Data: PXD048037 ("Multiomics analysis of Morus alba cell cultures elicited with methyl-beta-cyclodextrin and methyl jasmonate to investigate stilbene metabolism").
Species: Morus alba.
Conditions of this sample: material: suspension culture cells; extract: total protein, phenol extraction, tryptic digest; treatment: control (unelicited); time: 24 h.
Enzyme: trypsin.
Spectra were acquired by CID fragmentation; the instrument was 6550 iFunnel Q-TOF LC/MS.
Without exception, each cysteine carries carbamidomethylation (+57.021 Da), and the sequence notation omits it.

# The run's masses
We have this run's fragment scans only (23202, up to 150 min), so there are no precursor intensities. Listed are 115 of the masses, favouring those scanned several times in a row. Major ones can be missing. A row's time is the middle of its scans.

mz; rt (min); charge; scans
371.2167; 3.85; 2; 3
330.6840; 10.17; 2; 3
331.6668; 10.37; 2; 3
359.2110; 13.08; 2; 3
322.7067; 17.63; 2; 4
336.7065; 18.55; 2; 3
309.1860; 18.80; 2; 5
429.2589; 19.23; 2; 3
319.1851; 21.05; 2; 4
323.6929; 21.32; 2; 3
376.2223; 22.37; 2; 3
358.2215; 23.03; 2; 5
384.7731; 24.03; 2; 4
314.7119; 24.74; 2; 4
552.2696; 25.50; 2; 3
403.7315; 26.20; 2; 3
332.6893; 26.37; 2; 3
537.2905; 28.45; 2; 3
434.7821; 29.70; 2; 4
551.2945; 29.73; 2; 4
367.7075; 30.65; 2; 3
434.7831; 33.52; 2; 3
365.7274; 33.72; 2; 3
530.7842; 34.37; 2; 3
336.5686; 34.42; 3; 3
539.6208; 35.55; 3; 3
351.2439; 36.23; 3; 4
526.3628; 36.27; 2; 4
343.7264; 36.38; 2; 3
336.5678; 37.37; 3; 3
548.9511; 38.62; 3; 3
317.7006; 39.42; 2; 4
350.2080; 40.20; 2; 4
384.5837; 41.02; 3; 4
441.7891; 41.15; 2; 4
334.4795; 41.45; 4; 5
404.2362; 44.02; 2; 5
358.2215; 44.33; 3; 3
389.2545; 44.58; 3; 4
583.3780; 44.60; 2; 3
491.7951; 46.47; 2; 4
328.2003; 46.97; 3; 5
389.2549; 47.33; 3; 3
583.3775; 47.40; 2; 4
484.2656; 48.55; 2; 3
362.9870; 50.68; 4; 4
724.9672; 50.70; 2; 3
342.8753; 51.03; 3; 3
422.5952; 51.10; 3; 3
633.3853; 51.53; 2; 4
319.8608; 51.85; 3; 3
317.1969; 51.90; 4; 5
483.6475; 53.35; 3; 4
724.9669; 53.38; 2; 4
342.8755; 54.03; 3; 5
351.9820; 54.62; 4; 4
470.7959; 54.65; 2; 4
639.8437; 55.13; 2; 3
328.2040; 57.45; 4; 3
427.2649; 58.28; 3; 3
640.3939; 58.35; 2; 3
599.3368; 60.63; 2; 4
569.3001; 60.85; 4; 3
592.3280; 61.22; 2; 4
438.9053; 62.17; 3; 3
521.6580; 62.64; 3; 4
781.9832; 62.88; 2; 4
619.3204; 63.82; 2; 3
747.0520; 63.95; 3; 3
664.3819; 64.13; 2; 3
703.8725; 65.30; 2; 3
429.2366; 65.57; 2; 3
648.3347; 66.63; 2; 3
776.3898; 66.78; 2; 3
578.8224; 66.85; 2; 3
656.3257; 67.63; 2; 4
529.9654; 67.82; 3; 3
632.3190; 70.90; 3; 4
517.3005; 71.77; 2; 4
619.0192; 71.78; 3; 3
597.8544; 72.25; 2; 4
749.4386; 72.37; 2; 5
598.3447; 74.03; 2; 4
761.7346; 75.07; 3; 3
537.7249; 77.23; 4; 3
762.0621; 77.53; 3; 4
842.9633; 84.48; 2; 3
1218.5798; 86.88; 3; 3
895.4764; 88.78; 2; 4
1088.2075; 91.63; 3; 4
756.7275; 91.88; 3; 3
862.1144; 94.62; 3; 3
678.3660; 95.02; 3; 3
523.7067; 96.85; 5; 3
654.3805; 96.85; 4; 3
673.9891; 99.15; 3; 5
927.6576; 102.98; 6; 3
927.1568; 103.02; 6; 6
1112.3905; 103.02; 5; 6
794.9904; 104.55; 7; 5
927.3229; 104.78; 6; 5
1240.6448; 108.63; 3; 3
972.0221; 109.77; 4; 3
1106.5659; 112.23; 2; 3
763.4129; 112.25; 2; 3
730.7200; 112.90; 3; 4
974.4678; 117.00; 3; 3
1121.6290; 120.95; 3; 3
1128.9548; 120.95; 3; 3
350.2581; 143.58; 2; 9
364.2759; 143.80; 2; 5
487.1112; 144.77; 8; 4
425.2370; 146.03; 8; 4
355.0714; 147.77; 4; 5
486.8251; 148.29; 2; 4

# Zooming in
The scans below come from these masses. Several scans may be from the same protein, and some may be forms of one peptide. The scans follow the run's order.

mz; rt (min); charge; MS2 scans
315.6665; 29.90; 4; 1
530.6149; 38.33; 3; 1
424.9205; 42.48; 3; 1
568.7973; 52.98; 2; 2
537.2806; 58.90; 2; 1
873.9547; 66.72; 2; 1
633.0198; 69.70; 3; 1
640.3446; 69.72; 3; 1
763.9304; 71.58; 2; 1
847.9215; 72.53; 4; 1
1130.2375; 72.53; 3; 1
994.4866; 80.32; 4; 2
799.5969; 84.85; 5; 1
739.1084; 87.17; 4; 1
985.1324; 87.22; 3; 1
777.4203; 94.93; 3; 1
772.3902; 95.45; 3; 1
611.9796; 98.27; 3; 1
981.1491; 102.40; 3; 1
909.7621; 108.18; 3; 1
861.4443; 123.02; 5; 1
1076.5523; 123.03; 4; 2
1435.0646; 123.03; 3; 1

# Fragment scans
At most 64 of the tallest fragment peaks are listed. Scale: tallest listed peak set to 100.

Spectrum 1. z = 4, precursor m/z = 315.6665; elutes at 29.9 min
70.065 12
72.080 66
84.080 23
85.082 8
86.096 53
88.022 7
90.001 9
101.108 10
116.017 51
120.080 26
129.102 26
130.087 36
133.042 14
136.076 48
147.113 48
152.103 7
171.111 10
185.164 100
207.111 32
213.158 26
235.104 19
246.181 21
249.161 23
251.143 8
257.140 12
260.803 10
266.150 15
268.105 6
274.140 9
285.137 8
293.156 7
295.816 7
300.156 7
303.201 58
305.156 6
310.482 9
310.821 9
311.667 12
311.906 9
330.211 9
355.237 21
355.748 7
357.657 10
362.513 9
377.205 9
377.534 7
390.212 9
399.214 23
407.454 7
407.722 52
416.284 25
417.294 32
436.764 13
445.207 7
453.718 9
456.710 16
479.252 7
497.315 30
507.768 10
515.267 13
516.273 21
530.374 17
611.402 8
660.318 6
Peaks accounted for: imm P (70.065); imm V (72.080); imm K-NH3 (84.080); imm K (101.108); imm F (120.080); y1-H2O (129.102); y1-NH3 (130.087); imm C(cam) (133.042); y1 (147.113); y3^2 (152.103); y2 (246.181); a2 (257.140); b2 (285.137); b4^2 (300.156); y3 (303.201); b6^2 (399.214); y8-H2O^2 (479.252)
Peptide: FHWKPTCGVK (confident, 99%)

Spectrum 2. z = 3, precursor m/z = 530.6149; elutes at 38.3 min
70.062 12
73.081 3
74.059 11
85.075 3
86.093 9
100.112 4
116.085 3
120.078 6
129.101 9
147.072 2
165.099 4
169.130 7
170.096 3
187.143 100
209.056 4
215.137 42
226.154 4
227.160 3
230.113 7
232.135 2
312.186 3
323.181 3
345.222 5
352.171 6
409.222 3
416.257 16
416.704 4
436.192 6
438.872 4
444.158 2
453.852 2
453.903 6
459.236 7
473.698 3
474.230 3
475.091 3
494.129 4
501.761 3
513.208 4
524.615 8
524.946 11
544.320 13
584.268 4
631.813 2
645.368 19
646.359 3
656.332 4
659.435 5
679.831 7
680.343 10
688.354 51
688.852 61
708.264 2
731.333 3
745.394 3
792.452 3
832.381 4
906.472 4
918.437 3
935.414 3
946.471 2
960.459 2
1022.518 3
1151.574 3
Peaks accounted for: imm P (70.062); a1 (74.059); imm F (120.078); a2 (187.143); b2 (215.137); internal-PK (226.154); internal-TQ (230.113); b3 (312.186); y6^2 (323.181); y3 (345.222); y4 (416.257); y12^3 (459.236); prec-H2O^3 (524.615); prec-NH3^3 (524.946); y5 (544.320); y6 (645.368); y12-NH3^2 (679.831); y12^2 (688.354); y12^2+i (688.852); internal-PKEDNF (731.333); y7 (792.452); y8 (906.472)
Peptide: TIPKEDNFTQAGIR (confident, 99%)

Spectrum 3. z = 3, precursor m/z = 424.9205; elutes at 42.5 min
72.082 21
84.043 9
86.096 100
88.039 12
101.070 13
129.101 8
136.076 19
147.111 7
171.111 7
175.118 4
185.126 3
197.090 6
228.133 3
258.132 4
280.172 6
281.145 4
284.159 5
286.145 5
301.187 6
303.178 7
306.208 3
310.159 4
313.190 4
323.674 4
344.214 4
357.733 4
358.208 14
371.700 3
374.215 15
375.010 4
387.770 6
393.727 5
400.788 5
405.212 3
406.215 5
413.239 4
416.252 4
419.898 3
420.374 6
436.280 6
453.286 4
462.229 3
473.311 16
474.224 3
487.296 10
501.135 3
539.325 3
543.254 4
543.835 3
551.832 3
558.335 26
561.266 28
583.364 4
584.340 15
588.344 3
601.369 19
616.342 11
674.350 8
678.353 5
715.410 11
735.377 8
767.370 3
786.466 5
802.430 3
Peaks accounted for: imm V (72.082); imm Q-NH3 (84.043); imm L/I (86.096); imm Q (101.070); imm Y (136.076); internal-VA (171.111); y1 (175.118); y2 (303.178); b6^2 (358.208); y3 (374.215); b7^2 (393.727); b4 (453.286); y4 (487.296); y5 (558.335); a5 (588.344); b5 (616.342); b6 (715.410)
Peptide: NKPLYVALAQR (confident, 99%)

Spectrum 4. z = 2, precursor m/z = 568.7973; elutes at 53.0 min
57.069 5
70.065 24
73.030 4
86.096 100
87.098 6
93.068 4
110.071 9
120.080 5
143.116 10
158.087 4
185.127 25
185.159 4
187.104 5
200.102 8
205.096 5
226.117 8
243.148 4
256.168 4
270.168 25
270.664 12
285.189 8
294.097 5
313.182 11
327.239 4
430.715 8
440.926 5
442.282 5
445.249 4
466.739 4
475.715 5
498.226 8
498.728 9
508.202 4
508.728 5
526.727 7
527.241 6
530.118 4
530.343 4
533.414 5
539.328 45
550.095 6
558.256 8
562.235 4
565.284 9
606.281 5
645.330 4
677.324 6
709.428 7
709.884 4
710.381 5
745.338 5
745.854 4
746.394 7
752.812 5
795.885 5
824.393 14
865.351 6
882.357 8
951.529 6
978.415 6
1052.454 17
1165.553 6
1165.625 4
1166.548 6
Peaks accounted for: imm L/I (86.096); imm L/I+i (87.098); imm F (120.080); b3 (200.102); a4 (285.189); b4 (313.182); y5 (606.281); y6 (677.324); y7 (824.393)
Peptide: AGALFADACLK (possible, 45%)

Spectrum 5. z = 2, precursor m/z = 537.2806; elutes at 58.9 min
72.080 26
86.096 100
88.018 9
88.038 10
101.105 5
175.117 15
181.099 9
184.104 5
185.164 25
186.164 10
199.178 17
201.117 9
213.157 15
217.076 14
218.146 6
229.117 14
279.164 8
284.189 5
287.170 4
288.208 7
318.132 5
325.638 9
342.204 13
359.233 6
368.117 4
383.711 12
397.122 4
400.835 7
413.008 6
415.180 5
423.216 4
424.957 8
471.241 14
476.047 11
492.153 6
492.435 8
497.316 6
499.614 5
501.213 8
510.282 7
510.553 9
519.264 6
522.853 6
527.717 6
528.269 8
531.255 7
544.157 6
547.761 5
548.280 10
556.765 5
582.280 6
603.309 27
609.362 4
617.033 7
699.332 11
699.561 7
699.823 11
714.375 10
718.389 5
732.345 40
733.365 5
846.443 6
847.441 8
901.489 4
Peaks accounted for: imm L/I (86.096); a1 (88.038); y1 (175.117); b2 (229.117); y2 (288.208); b3 (342.204); y3 (359.233); y7^2 (423.216); b4 (471.241); prec-H2O^2 (528.269); b5-H2O (582.280); y5 (603.309); y6 (732.345)
Peptide: (fo)-SLLEEDAIR (likely, 75%) or S(fo)LLEEDAIR (unlikely, 15%)

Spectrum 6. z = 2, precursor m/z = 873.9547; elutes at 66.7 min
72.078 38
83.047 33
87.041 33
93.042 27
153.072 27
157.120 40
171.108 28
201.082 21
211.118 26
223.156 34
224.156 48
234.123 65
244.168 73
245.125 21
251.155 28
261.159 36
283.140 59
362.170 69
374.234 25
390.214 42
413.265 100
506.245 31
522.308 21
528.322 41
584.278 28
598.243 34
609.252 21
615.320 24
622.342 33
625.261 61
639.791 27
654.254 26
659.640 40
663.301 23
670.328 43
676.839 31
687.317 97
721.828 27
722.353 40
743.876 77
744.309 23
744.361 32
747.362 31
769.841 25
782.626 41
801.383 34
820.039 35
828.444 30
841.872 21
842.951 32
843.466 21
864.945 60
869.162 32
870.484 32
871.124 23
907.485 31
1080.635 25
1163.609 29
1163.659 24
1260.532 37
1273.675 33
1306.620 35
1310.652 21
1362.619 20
Peaks accounted for: imm V (72.078); a2 (223.156); b2 (251.155); y2 (261.159); y3 (374.234); b5 (584.278); b7-H2O (722.353); b13^2 (743.876); prec-H2O^2 (864.945); y7 (870.484); y10 (1163.609)
Peptide: HIEGFGVHTFTFLNK (probable, 90%)

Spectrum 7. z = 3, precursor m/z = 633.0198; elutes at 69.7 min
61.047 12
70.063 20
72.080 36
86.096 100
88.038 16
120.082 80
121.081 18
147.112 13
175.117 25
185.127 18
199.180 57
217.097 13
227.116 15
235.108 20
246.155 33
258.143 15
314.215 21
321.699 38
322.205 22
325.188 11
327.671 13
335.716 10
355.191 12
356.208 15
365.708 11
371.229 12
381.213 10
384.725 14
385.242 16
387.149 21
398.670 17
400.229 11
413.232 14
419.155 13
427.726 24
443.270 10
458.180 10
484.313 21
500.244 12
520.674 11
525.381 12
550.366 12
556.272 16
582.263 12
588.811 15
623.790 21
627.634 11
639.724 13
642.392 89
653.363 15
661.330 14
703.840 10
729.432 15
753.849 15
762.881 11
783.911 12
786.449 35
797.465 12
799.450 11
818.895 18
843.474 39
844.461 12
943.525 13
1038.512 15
Peaks accounted for: imm P (70.063); imm V (72.080); imm L/I (86.096); imm D (88.038); y1 (175.117); internal-IA (185.127); a2 (199.180); y2 (246.155); internal-SAV (258.143); y6^2 (321.699); y7-H2O^2 (356.208); internal-ISAV (371.229); y8-H2O^2 (384.725); b4 (385.242); internal-AEAD (387.149); y9-H2O^2 (413.232); b5 (484.313); y6 (642.392); y7 (729.432); y17-NH3^2 (783.911); y8 (786.449); b8 (797.465); y9 (843.474)
Peptide: LISAVIAEADAGGSPSLVAR (probable, 90%)

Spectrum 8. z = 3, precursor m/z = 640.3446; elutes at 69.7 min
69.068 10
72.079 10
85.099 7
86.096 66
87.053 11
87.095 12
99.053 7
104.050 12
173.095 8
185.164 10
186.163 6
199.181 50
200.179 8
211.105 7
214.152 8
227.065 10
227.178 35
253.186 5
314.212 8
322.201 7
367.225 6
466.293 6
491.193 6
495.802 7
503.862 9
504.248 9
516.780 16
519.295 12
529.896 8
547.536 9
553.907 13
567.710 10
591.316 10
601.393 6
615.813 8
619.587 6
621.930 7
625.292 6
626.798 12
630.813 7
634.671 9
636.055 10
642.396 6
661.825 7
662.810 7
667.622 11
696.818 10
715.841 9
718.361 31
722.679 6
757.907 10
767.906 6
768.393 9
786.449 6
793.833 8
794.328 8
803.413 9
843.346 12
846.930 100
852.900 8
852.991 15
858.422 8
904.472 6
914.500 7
Peaks accounted for: imm V (72.079); imm L/I (86.096); a2 (199.181); b2 (227.178); b3 (314.212); b5-H2O (466.293); prec-NH3^3 (634.671); y6 (642.396); y14^2 (661.825); y15^2 (718.361); y16^2 (767.906); y8 (786.449); y17^2 (803.413); y18^2 (846.930); y10 (914.500)
Peptide: LISAVIAEADAGGSPSLVAR and a sodium ion in place of a proton (+21.982 Da), position not fixed by the fragments (possible, 40%)

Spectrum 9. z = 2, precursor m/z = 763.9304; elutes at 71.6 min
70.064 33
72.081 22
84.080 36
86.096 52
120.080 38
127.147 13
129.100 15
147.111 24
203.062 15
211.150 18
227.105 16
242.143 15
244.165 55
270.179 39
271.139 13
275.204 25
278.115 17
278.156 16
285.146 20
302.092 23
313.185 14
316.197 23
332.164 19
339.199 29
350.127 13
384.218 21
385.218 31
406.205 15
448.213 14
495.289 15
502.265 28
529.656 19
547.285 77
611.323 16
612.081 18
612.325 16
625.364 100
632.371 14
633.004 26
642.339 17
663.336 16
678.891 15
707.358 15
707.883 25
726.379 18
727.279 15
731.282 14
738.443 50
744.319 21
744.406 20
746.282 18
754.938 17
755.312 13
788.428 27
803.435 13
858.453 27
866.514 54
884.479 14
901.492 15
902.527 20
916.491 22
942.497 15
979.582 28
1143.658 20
Peaks accounted for: imm P (70.064); imm V (72.081); imm K-NH3 (84.080); imm L/I (86.096); y1-H2O (129.100); y1 (147.111); y2 (244.165); b3 (270.179); internal-GVN (271.139); internal-QLP (339.199); b4 (384.218); b5 (547.285); y6 (625.364); y7 (738.443); prec-NH3^2 (754.938); b7 (788.428); y8 (866.514); b8-NH3 (884.479); b8 (901.492); y9 (979.582)
Peptide: IGVNYLQLPVNAPK as its M+1 isotope (probable, 90%)

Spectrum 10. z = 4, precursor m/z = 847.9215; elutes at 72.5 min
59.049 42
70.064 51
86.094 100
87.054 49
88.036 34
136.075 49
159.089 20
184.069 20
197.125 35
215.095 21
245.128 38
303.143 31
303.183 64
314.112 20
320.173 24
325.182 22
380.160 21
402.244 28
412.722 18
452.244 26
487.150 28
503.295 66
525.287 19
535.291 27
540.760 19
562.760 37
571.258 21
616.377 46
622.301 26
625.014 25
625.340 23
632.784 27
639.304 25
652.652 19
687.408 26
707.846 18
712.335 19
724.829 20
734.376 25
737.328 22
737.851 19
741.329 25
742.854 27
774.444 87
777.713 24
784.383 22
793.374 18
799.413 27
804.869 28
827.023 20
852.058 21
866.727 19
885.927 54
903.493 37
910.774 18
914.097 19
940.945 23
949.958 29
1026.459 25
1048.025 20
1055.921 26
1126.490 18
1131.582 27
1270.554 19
Peaks accounted for: imm P (70.064); imm L/I (86.094); imm N (87.054); imm Y (136.075); internal-PF (245.128); b2-NH3 (303.143); y3 (303.183); b2 (320.173); y4 (402.244); y9^2 (452.244); y5 (503.295); y6 (616.377); y12-NH3^2 (639.304); y7 (687.408); b13^2 (742.854); y8 (774.444); b14-H2O^2 (784.383); b14^2 (793.374); b16^2 (885.927); y9 (903.493); b18-H2O^2 (940.945); b18^2 (949.958); b9 (1026.459); b20^2 (1048.025); y11 (1131.582)
Peptide: YRPSSSFNSPFLTTNAGAPVYNNESALTVGAR (probable, 90%)

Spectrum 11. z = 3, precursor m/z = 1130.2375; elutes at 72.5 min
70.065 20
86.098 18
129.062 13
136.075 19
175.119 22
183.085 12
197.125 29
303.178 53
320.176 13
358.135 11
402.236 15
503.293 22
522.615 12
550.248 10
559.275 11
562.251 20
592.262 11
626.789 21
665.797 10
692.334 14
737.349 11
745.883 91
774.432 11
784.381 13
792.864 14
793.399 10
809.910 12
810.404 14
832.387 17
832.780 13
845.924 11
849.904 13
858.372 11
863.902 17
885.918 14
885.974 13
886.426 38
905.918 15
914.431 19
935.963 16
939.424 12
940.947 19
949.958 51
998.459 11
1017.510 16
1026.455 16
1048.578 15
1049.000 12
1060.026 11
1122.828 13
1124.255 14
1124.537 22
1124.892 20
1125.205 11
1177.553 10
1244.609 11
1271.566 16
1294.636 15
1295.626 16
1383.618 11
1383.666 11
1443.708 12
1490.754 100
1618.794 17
The same neutral mass as scan 10, at another charge and at about the same time. Shared peaks include scan 10's b2, b9, b16^2, b18^2, y3, y5 and y8.
Peaks accounted for: imm P (70.065); imm L/I (86.098); imm Y (136.075); y1 (175.119); y3 (303.178); b2 (320.176); internal-NNE (358.135); y5 (503.293); b10^2 (562.251); b11-H2O^2 (626.789); b12^2 (692.334); y14^2 (745.883); y8 (774.432); b14-H2O^2 (784.381); b14^2 (793.399); y16^2 (809.910); b16^2 (885.918); b17-NH3^2 (905.918); b17^2 (914.431); b8 (939.424); b18-H2O^2 (940.947); b18^2 (949.958); a9 (998.459); b9 (1026.455); y21^2 (1060.026); prec-NH3^3 (1124.537); b22-H2O^2 (1177.553); y12 (1294.636); b12 (1383.666); b27^2 (1443.708); y14 (1490.754); y16 (1618.794)
Peptide: YRPSSSFNSPFLTTNAGAPVYNNESALTVGAR (probable, 90%)

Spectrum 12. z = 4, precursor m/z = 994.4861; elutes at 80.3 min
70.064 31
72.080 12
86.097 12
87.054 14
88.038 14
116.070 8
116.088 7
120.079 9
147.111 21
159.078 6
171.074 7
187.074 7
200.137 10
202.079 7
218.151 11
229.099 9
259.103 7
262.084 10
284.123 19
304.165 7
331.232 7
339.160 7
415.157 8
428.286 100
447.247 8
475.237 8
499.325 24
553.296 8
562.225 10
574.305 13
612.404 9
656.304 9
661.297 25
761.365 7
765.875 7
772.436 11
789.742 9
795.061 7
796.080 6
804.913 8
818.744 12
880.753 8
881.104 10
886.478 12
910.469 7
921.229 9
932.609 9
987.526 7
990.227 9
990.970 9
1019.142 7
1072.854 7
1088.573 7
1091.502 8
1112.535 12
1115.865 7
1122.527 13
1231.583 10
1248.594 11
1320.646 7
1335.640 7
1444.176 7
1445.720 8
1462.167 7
Peaks accounted for: imm P (70.064); imm V (72.080); imm L/I (86.097); imm N (87.054); a1 (88.038); imm F (120.079); y1 (147.111); a2 (159.078); b2 (187.074); y2-H2O (200.137); y2 (218.151); internal-PM (229.099); internal-CT (262.084); b3 (284.123); y3 (331.232); b4 (415.157); y4 (428.286); internal-PMFV (475.237); y5 (499.325); internal-PELNV (553.296); b5 (562.225); internal-PMFVV (574.305); y6 (612.404); b6 (661.297); y7 (772.436); b24^3 (880.753); y8 (886.478); y9 (987.526); prec-NH3^4 (990.227); y10 (1088.573); y11-NH3 (1231.583); y11 (1248.594); b24^2 (1320.646); y12 (1335.640); b26^2 (1444.176)
Peptide: DAPMFVVGVNEHEYKPELNVVSNASCTTNCLAPLAK (probable, 90%)

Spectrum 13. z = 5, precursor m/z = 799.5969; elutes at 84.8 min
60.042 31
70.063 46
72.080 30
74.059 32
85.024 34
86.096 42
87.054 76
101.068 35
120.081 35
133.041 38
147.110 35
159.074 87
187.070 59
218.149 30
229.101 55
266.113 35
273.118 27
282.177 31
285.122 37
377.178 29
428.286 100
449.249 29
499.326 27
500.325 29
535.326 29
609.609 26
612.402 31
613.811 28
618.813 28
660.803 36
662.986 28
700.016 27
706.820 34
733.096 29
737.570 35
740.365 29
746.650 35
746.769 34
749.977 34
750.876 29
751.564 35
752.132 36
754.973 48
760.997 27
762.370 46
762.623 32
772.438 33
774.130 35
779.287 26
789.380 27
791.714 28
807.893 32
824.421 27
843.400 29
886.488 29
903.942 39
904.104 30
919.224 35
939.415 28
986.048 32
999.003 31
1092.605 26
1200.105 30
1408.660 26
Peaks accounted for: imm P (70.063); imm V (72.080); y1^2 (74.059); imm L/I (86.096); imm N (87.054); imm F (120.081); imm C(cam) (133.041); y1 (147.110); a2 (159.074); b2 (187.070); y2 (218.149); b3-H2O (266.113); internal-SNA (273.118); y4 (428.286); y5 (499.326); y5+i (500.325); y6 (612.402); b20^3 (762.370); y7 (772.438); y8 (886.488)
Peptide: DAPM(ox)FVVGVNEHEYKPELNVVSNASCTTNCLAPLAK as its M+3 isotope (likely, 65%) or DAPM(ox)FVVGVNEHEYKPELNVVSN(deam)ASCTTNCLAPLAK as its M+2 isotope (unlikely, 5%) or DAPM(ox)FVVGVNEHEYKPELN(deam)VVSNASCTTNCLAPLAK as its M+2 isotope (unlikely, 5%) or DAPM(ox)FVVGVN(deam)EHEYKPELNVVSNASCTTNCLAPLAK as its M+2 isotope (unlikely, 5%)

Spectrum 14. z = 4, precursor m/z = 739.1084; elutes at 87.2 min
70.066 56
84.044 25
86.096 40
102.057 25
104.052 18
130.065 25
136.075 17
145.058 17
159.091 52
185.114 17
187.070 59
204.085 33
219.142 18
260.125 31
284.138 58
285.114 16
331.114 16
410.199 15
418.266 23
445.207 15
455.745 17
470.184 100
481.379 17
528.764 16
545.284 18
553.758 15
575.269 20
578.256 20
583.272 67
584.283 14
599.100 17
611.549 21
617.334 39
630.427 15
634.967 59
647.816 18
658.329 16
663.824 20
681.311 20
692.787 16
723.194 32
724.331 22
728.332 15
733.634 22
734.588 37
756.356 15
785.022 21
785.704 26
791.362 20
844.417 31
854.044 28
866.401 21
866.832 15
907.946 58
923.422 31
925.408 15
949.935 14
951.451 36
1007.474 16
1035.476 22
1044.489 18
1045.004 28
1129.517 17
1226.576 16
Peaks accounted for: imm P (70.066); imm E-H2O (84.044); imm L/I (86.096); imm W (159.091); b4 (470.184); b5 (583.272); prec-H2O^4 (734.588); b7 (866.401); y17^2 (907.946); b8 (923.422); y18^2 (951.451); y19-NH3^2 (1007.474); y20-H2O^2 (1035.476); y20^2 (1044.489); y11 (1226.576)
Peptide: NPEEIPWGESGADFVVESTGVFTDKDK (probable, 90%)

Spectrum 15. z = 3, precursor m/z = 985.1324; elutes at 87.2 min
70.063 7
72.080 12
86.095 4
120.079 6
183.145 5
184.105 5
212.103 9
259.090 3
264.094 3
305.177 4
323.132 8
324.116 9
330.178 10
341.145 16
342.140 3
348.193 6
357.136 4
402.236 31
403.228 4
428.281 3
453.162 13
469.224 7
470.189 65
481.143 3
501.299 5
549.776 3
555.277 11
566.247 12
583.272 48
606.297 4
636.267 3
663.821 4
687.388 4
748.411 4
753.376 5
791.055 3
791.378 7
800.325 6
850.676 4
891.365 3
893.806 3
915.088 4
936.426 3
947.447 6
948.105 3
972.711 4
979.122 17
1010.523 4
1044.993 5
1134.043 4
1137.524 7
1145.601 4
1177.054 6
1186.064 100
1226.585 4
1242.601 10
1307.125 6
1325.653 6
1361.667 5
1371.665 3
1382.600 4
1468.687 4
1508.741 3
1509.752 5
Same neutral mass as scan 14, at another charge and at about the same time. Recurring here: scan 14's b4, b5 and y11.
Peaks accounted for: imm P (70.063); imm V (72.080); imm L/I (86.095); imm F (120.079); a2 (184.105); b2 (212.103); internal-EE (259.090); b3-H2O (323.132); b3-NH3 (324.116); b3 (341.145); internal-VFT (348.193); b4-NH3 (453.162); b4 (470.189); a5 (555.277); b5-NH3 (566.247); b5 (583.272); y6 (753.376); prec-H2O^3 (979.122); y9 (1010.523); y21^2 (1137.524); y22-H2O^2 (1177.054); y22^2 (1186.064); y11 (1226.585); y23^2 (1242.601); y24^2 (1307.125); y12 (1325.653); y25^2 (1371.665); b13 (1382.600)
Peptide: NPEEIPWGESGADFVVESTGVFTDKDK (probable, 90%)

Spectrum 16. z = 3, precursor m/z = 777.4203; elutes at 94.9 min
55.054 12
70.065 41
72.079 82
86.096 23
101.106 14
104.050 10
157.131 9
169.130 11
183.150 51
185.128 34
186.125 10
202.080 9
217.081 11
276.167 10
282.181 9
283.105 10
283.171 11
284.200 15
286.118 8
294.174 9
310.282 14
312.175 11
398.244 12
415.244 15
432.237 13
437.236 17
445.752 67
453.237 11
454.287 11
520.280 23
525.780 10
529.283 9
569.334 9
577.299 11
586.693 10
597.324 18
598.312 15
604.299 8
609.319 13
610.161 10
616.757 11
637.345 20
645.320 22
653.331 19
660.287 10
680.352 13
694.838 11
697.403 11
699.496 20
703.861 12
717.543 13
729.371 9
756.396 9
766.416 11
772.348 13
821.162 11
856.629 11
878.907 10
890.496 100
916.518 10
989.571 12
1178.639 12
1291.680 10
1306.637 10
Peaks accounted for: imm P (70.065); imm V (72.079); imm L/I (86.096); imm K (101.106); imm M (104.050); a2 (157.131); b2 (185.128); internal-SN (202.080); internal-SE (217.081); internal-PIA (282.181); b3 (284.200); b4 (398.244); y8-NH3^2 (437.236); y8^2 (445.752); b5 (529.283); internal-PIASEV (597.324); y5 (609.319); y12-H2O^2 (637.345); y6 (680.352); y8 (890.496); y9 (989.571); y12 (1291.680)
Peptide: ALVNMISNPVNSTVPIASEVFK (probable, 90%)

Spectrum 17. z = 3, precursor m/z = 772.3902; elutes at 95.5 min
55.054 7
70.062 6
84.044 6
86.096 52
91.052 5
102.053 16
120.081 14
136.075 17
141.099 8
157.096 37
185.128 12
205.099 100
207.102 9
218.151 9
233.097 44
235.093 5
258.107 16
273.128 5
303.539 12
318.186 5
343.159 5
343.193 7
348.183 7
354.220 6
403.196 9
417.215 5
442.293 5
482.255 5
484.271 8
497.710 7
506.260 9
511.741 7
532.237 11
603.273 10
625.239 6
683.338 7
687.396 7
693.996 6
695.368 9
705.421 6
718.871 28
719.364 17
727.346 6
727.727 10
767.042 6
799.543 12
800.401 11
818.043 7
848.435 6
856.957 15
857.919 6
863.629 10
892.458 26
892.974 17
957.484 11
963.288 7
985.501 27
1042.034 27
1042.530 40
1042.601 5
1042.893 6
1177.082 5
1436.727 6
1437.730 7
Peaks accounted for: imm E-H2O (84.044); imm L/I (86.096); imm Y (136.075); internal-AL (185.128); a2 (205.099); y2 (218.151); b2 (233.097); internal-GEA (258.107); a3 (318.186); internal-VDQ (343.159); b4 (403.196); b5 (532.237); b6 (603.273); y13^2 (718.871); y14^2 (800.401); y15-NH3^2 (848.435); y15^2 (856.957); y16^2 (892.458); y18^2 (985.501); y19^2 (1042.034); y19^2+i (1042.530); y13 (1436.727); y13+i (1437.730)
Peptide: TMLGEALYPLVDQLEHESAAK (probable, 90%)

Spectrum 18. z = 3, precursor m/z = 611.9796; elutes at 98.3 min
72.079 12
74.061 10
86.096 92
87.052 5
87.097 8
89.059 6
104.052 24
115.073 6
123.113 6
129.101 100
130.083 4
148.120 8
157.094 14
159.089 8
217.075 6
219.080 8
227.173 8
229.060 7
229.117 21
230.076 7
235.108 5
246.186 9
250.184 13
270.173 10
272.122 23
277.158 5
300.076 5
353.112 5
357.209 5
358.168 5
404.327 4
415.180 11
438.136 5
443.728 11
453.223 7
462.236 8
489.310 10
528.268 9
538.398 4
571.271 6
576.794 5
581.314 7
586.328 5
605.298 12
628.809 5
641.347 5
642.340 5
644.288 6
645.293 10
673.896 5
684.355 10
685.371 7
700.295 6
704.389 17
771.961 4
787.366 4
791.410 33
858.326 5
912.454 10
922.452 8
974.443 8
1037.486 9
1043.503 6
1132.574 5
Peaks accounted for: imm V (72.079); y1^2 (74.061); imm L/I (86.096); imm M (104.052); a2 (129.101); b2 (157.094); internal-MS (219.080); internal-LL (227.173); internal-DL (229.117); y2 (246.186); b3 (272.122); internal-DLDA (415.180); y8-NH3^2 (453.223); b6 (571.271); b7 (684.355); y6 (704.389); y7 (791.410); b9 (912.454); y8 (922.452); y9 (1037.486); b10 (1043.503); y10-H2O (1132.574)
Peptide: GVDLDALLDMSTDELVK (confident, 99%)

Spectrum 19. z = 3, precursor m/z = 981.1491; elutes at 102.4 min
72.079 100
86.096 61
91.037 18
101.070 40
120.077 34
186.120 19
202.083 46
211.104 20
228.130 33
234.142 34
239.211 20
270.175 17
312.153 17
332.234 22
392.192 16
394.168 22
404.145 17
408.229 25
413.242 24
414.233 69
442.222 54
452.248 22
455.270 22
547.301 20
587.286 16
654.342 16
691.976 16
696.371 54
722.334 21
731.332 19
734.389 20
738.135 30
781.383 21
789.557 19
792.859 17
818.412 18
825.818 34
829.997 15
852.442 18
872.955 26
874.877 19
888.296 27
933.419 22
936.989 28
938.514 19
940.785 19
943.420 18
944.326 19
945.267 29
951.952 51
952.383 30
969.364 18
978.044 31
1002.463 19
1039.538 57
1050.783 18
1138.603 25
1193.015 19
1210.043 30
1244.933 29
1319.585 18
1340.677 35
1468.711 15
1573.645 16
Peaks accounted for: imm V (72.079); imm L/I (86.096); imm Q (101.070); imm F (120.077); y2 (234.142); internal-VPD (312.153); internal-PFF (392.192); a5 (414.233); b5 (442.222); y4 (452.248); y6 (696.371); y13^2 (734.389); b9 (852.442); y8 (938.514); y9 (1039.538); y10 (1138.603)
Peptide: GLN(deam)GVPDVVECSFVQSNVTELPFFASK (possible, 50%) or GLNGVPDVVECSFVQSN(deam)VTELPFFASK (possible, 40%)

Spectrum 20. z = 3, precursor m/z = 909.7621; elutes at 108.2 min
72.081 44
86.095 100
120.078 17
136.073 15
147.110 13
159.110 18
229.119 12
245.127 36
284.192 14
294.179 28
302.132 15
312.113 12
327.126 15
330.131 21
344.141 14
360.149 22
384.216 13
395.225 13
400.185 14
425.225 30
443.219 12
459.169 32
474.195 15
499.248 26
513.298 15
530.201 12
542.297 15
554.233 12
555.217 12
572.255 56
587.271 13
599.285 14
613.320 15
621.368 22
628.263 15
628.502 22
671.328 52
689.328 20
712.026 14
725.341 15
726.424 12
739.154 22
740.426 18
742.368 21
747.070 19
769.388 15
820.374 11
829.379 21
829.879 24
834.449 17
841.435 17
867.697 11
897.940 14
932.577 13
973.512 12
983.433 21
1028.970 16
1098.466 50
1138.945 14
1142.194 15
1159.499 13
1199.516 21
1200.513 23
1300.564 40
Peaks accounted for: imm V (72.081); imm L/I (86.095); imm Y (136.073); y1 (147.110); internal-VE (229.119); internal-PF (245.127); y2 (294.179); a3 (302.132); b3-H2O (312.113); b3 (330.131); internal-AVND (400.185); y3 (425.225); b4 (459.169); b5 (572.255); b6 (671.328); y5 (689.328); b7 (742.368); y6 (820.374); y13^2 (829.379); y13^2+i (829.879); b8 (841.435); y7 (983.433); y17^2 (1028.970); y8 (1098.466); y9 (1199.516); y9+i (1200.513); y10 (1300.564)
Peptide: DDVELVAVNDPFITTDYMTYMFK (confident, 99%)

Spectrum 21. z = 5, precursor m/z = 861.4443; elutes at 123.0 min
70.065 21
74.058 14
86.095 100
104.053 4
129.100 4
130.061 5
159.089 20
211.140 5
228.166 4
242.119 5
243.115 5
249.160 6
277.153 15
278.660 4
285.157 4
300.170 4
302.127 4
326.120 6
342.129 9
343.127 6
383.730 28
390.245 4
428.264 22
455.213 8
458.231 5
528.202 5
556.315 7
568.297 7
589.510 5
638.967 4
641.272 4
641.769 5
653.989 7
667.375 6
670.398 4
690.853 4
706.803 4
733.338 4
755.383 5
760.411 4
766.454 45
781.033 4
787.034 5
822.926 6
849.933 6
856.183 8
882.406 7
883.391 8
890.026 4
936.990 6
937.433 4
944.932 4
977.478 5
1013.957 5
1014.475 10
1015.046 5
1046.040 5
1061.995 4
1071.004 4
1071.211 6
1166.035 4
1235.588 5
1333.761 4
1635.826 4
Peaks accounted for: imm P (70.065); imm L/I (86.095); imm W (159.089); a2 (249.160); b2 (277.153); y5^2 (278.660); internal-IW (300.170); internal-PED (342.129); y7^2 (383.730); b3 (390.245); y4 (428.264); internal-PEDL (455.213); internal-WPED (528.202); y5 (556.315); internal-PEDLI (568.297); y12^2 (667.375); y13^2 (760.411); y7 (766.454); b17^2 (1013.957); b18-NH3^2 (1061.995); y12 (1333.761); y28-H2O^2 (1635.826)
Peptide: LYIQTLDPADEDKFDFDILDTTTIWPEDLIPLQPVGR (possible, 60%)

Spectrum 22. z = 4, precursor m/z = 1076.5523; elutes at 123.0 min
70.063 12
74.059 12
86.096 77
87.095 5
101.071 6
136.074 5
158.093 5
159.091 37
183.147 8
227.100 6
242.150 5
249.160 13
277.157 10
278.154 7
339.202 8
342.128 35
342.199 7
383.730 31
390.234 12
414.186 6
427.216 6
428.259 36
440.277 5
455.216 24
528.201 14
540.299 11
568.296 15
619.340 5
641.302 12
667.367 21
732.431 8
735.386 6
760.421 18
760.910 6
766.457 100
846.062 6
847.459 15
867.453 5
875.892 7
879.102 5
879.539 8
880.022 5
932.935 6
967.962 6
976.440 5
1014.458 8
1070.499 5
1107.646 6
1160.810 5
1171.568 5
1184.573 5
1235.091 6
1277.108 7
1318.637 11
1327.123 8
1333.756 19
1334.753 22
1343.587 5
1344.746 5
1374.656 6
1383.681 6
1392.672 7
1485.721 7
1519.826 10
Peaks accounted for: imm P (70.063); imm T (74.059); imm L/I (86.096); imm Q (101.071); imm Y (136.074); y1-NH3 (158.093); imm W (159.091); internal-IQ (242.150); a2 (249.160); b2 (277.157); internal-PLQ (339.202); internal-PED (342.128); y7^2 (383.730); b3 (390.234); internal-TLDP (427.216); y4 (428.259); y8^2 (440.277); internal-PEDL (455.216); internal-PEDLI (568.296); b5 (619.340); y12^2 (667.367); b6 (732.431); y13^2 (760.421); y7 (766.457); b7 (847.459); y8 (879.539); b18^2 (1070.499); y10 (1107.646); b20^2 (1184.573); b21^2 (1235.091); b22-NH3^2 (1277.108); b23-H2O^2 (1327.123); y12 (1333.756); y12+i (1334.753); b12 (1374.656); b24-H2O^2 (1383.681); b24^2 (1392.672); b25^2 (1485.721); y13 (1519.826)
Peptide: LYIQTLDPADEDKFDFDILDTTTIWPEDLIPLQPVGR (probable, 90%)

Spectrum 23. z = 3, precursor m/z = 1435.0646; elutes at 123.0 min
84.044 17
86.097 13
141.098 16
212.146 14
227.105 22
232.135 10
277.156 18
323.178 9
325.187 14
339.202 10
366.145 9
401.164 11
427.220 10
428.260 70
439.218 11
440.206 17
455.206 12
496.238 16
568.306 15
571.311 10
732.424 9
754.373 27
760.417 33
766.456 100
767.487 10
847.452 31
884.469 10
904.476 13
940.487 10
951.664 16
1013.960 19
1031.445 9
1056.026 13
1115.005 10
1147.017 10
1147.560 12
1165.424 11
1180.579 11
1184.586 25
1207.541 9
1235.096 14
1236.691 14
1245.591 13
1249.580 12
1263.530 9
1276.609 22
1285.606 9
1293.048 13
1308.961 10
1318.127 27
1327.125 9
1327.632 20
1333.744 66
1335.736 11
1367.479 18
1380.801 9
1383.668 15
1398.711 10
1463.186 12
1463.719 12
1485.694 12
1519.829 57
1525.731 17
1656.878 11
Same neutral mass as scan 22, at another charge and at about the same time. Recurring here: scan 22's b20^2, b21^2, b25^2, y4, y7, y12, y13 and y13^2.
Peaks accounted for: imm E-H2O (84.044); imm L/I (86.097); b2 (277.156); internal-QPV (325.187); internal-PLQ (339.202); internal-TLDP (427.220); y4 (428.260); b6 (732.424); y13^2 (760.417); y7 (766.456); b7 (847.452); b17^2 (1013.960); b20^2 (1184.586); b21^2 (1235.096); y11 (1236.691); b22-H2O^2 (1276.609); b22^2 (1285.606); b23-H2O^2 (1327.125); b23-NH3^2 (1327.632); y12 (1333.744); b24-H2O^2 (1383.668); b25^2 (1485.694); y13 (1519.829); b26-NH3^2 (1525.731)
Peptide: LYIQTLDPADEDKFDFDILDTTTIWPEDLIPLQPVGR (probable, 90%)

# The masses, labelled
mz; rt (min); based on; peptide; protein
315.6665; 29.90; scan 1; FHWKPTCGVK; Catalase (A0A6G8IRL7)
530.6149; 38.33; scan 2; TIPKEDNFTQAGIR; Catalase (A0A6G8IRL7)
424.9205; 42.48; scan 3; NKPLYVALAQR; Polyadenylate-binding protein (W9SEC5)
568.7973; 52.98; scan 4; AGALFADACLK (only a guess); Malate dehydrogenase (W9S9W9), if the peptide is right
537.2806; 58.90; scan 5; (fo)-SLLEEDAIR (site uncertain); Catalase (A0A6G8IRL7)
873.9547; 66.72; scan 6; HIEGFGVHTFTFLNK; Catalase (A0A6G8IRL7)
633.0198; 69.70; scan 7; LISAVIAEADAGGSPSLVAR; Far upstream element-binding protein 3 (W9RG82)
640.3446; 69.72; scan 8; LISAVIAEADAGGSPSLVAR and a sodium ion in place of a proton (+21.982 Da), position not fixed by the fragments (only a guess); Far upstream element-binding protein 3 (W9RG82), if the peptide is right
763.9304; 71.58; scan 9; IGVNYLQLPVNAPK as its M+1 isotope; Catalase (A0A6G8IRL7)
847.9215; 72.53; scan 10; YRPSSSFNSPFLTTNAGAPVYNNESALTVGAR; Catalase (A0A6G8IRL7)
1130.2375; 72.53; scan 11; YRPSSSFNSPFLTTNAGAPVYNNESALTVGAR; Catalase (A0A6G8IRL7)
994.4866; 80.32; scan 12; DAPMFVVGVNEHEYKPELNVVSNASCTTNCLAPLAK; Glyceraldehyde-3-phosphate dehydrogenase (W9SF99)
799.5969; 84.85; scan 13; DAPM(ox)FVVGVNEHEYKPELNVVSNASCTTNCLAPLAK as its M+3 isotope (uncertain); Glyceraldehyde-3-phosphate dehydrogenase (W9SF99)
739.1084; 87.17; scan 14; NPEEIPWGESGADFVVESTGVFTDKDK; Glyceraldehyde-3-phosphate dehydrogenase (W9SF99)
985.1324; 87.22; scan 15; NPEEIPWGESGADFVVESTGVFTDKDK; Glyceraldehyde-3-phosphate dehydrogenase (W9SF99)
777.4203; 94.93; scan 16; ALVNMISNPVNSTVPIASEVFK; Malate dehydrogenase (W9S9W9)
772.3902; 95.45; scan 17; TMLGEALYPLVDQLEHESAAK; Polyadenylate-binding protein (W9SEC5)
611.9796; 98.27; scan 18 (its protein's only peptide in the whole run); GVDLDALLDMSTDELVK; 40S ribosomal protein S15 (W9RI49) (rests on one peptide)
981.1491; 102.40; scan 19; GLN(deam)GVPDVVECSFVQSNVTELPFFASK (site uncertain); Malate dehydrogenase (W9S9W9)
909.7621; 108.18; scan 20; DDVELVAVNDPFITTDYMTYMFK; Glyceraldehyde-3-phosphate dehydrogenase (W9SF99)
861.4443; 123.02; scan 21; LYIQTLDPADEDKFDFDILDTTTIWPEDLIPLQPVGR (uncertain); Catalase (A0A6G8IRL7), if the peptide is right
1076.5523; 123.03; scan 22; LYIQTLDPADEDKFDFDILDTTTIWPEDLIPLQPVGR; Catalase (A0A6G8IRL7)
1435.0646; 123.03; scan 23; LYIQTLDPADEDKFDFDILDTTTIWPEDLIPLQPVGR; Catalase (A0A6G8IRL7)

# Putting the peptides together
- Scans 1, 2, 5, 6, 9, 10, 11, 22 and 23: 7 peptides of Catalase (A0A6G8IRL7, Morus alba). These scans cover residues 6-37, 201-215, 224-242, 269-305, 356-369 and 421-434 of its 492 residues. Scan 21 may belong here too.
- Scans 3 and 17: 2 peptides of Polyadenylate-binding protein (L484_002253, W9SEC5, Morus notabilis). These scans cover residues 377-387 and 565-585 of its 639 residues.
- Scans 12, 13, 14, 15 and 20: 3 peptides of Glyceraldehyde-3-phosphate dehydrogenase (L484_006912, W9SF99, Morus notabilis). These scans cover residues 38-60, 95-121 and 141-176 of its 349 residues.
- Scans 16 and 19: 2 peptides of Malate dehydrogenase (L484_018688, W9S9W9, Morus notabilis). These scans cover residues 147-168 and 277-303 of its 349 residues. Scan 4 may belong here too.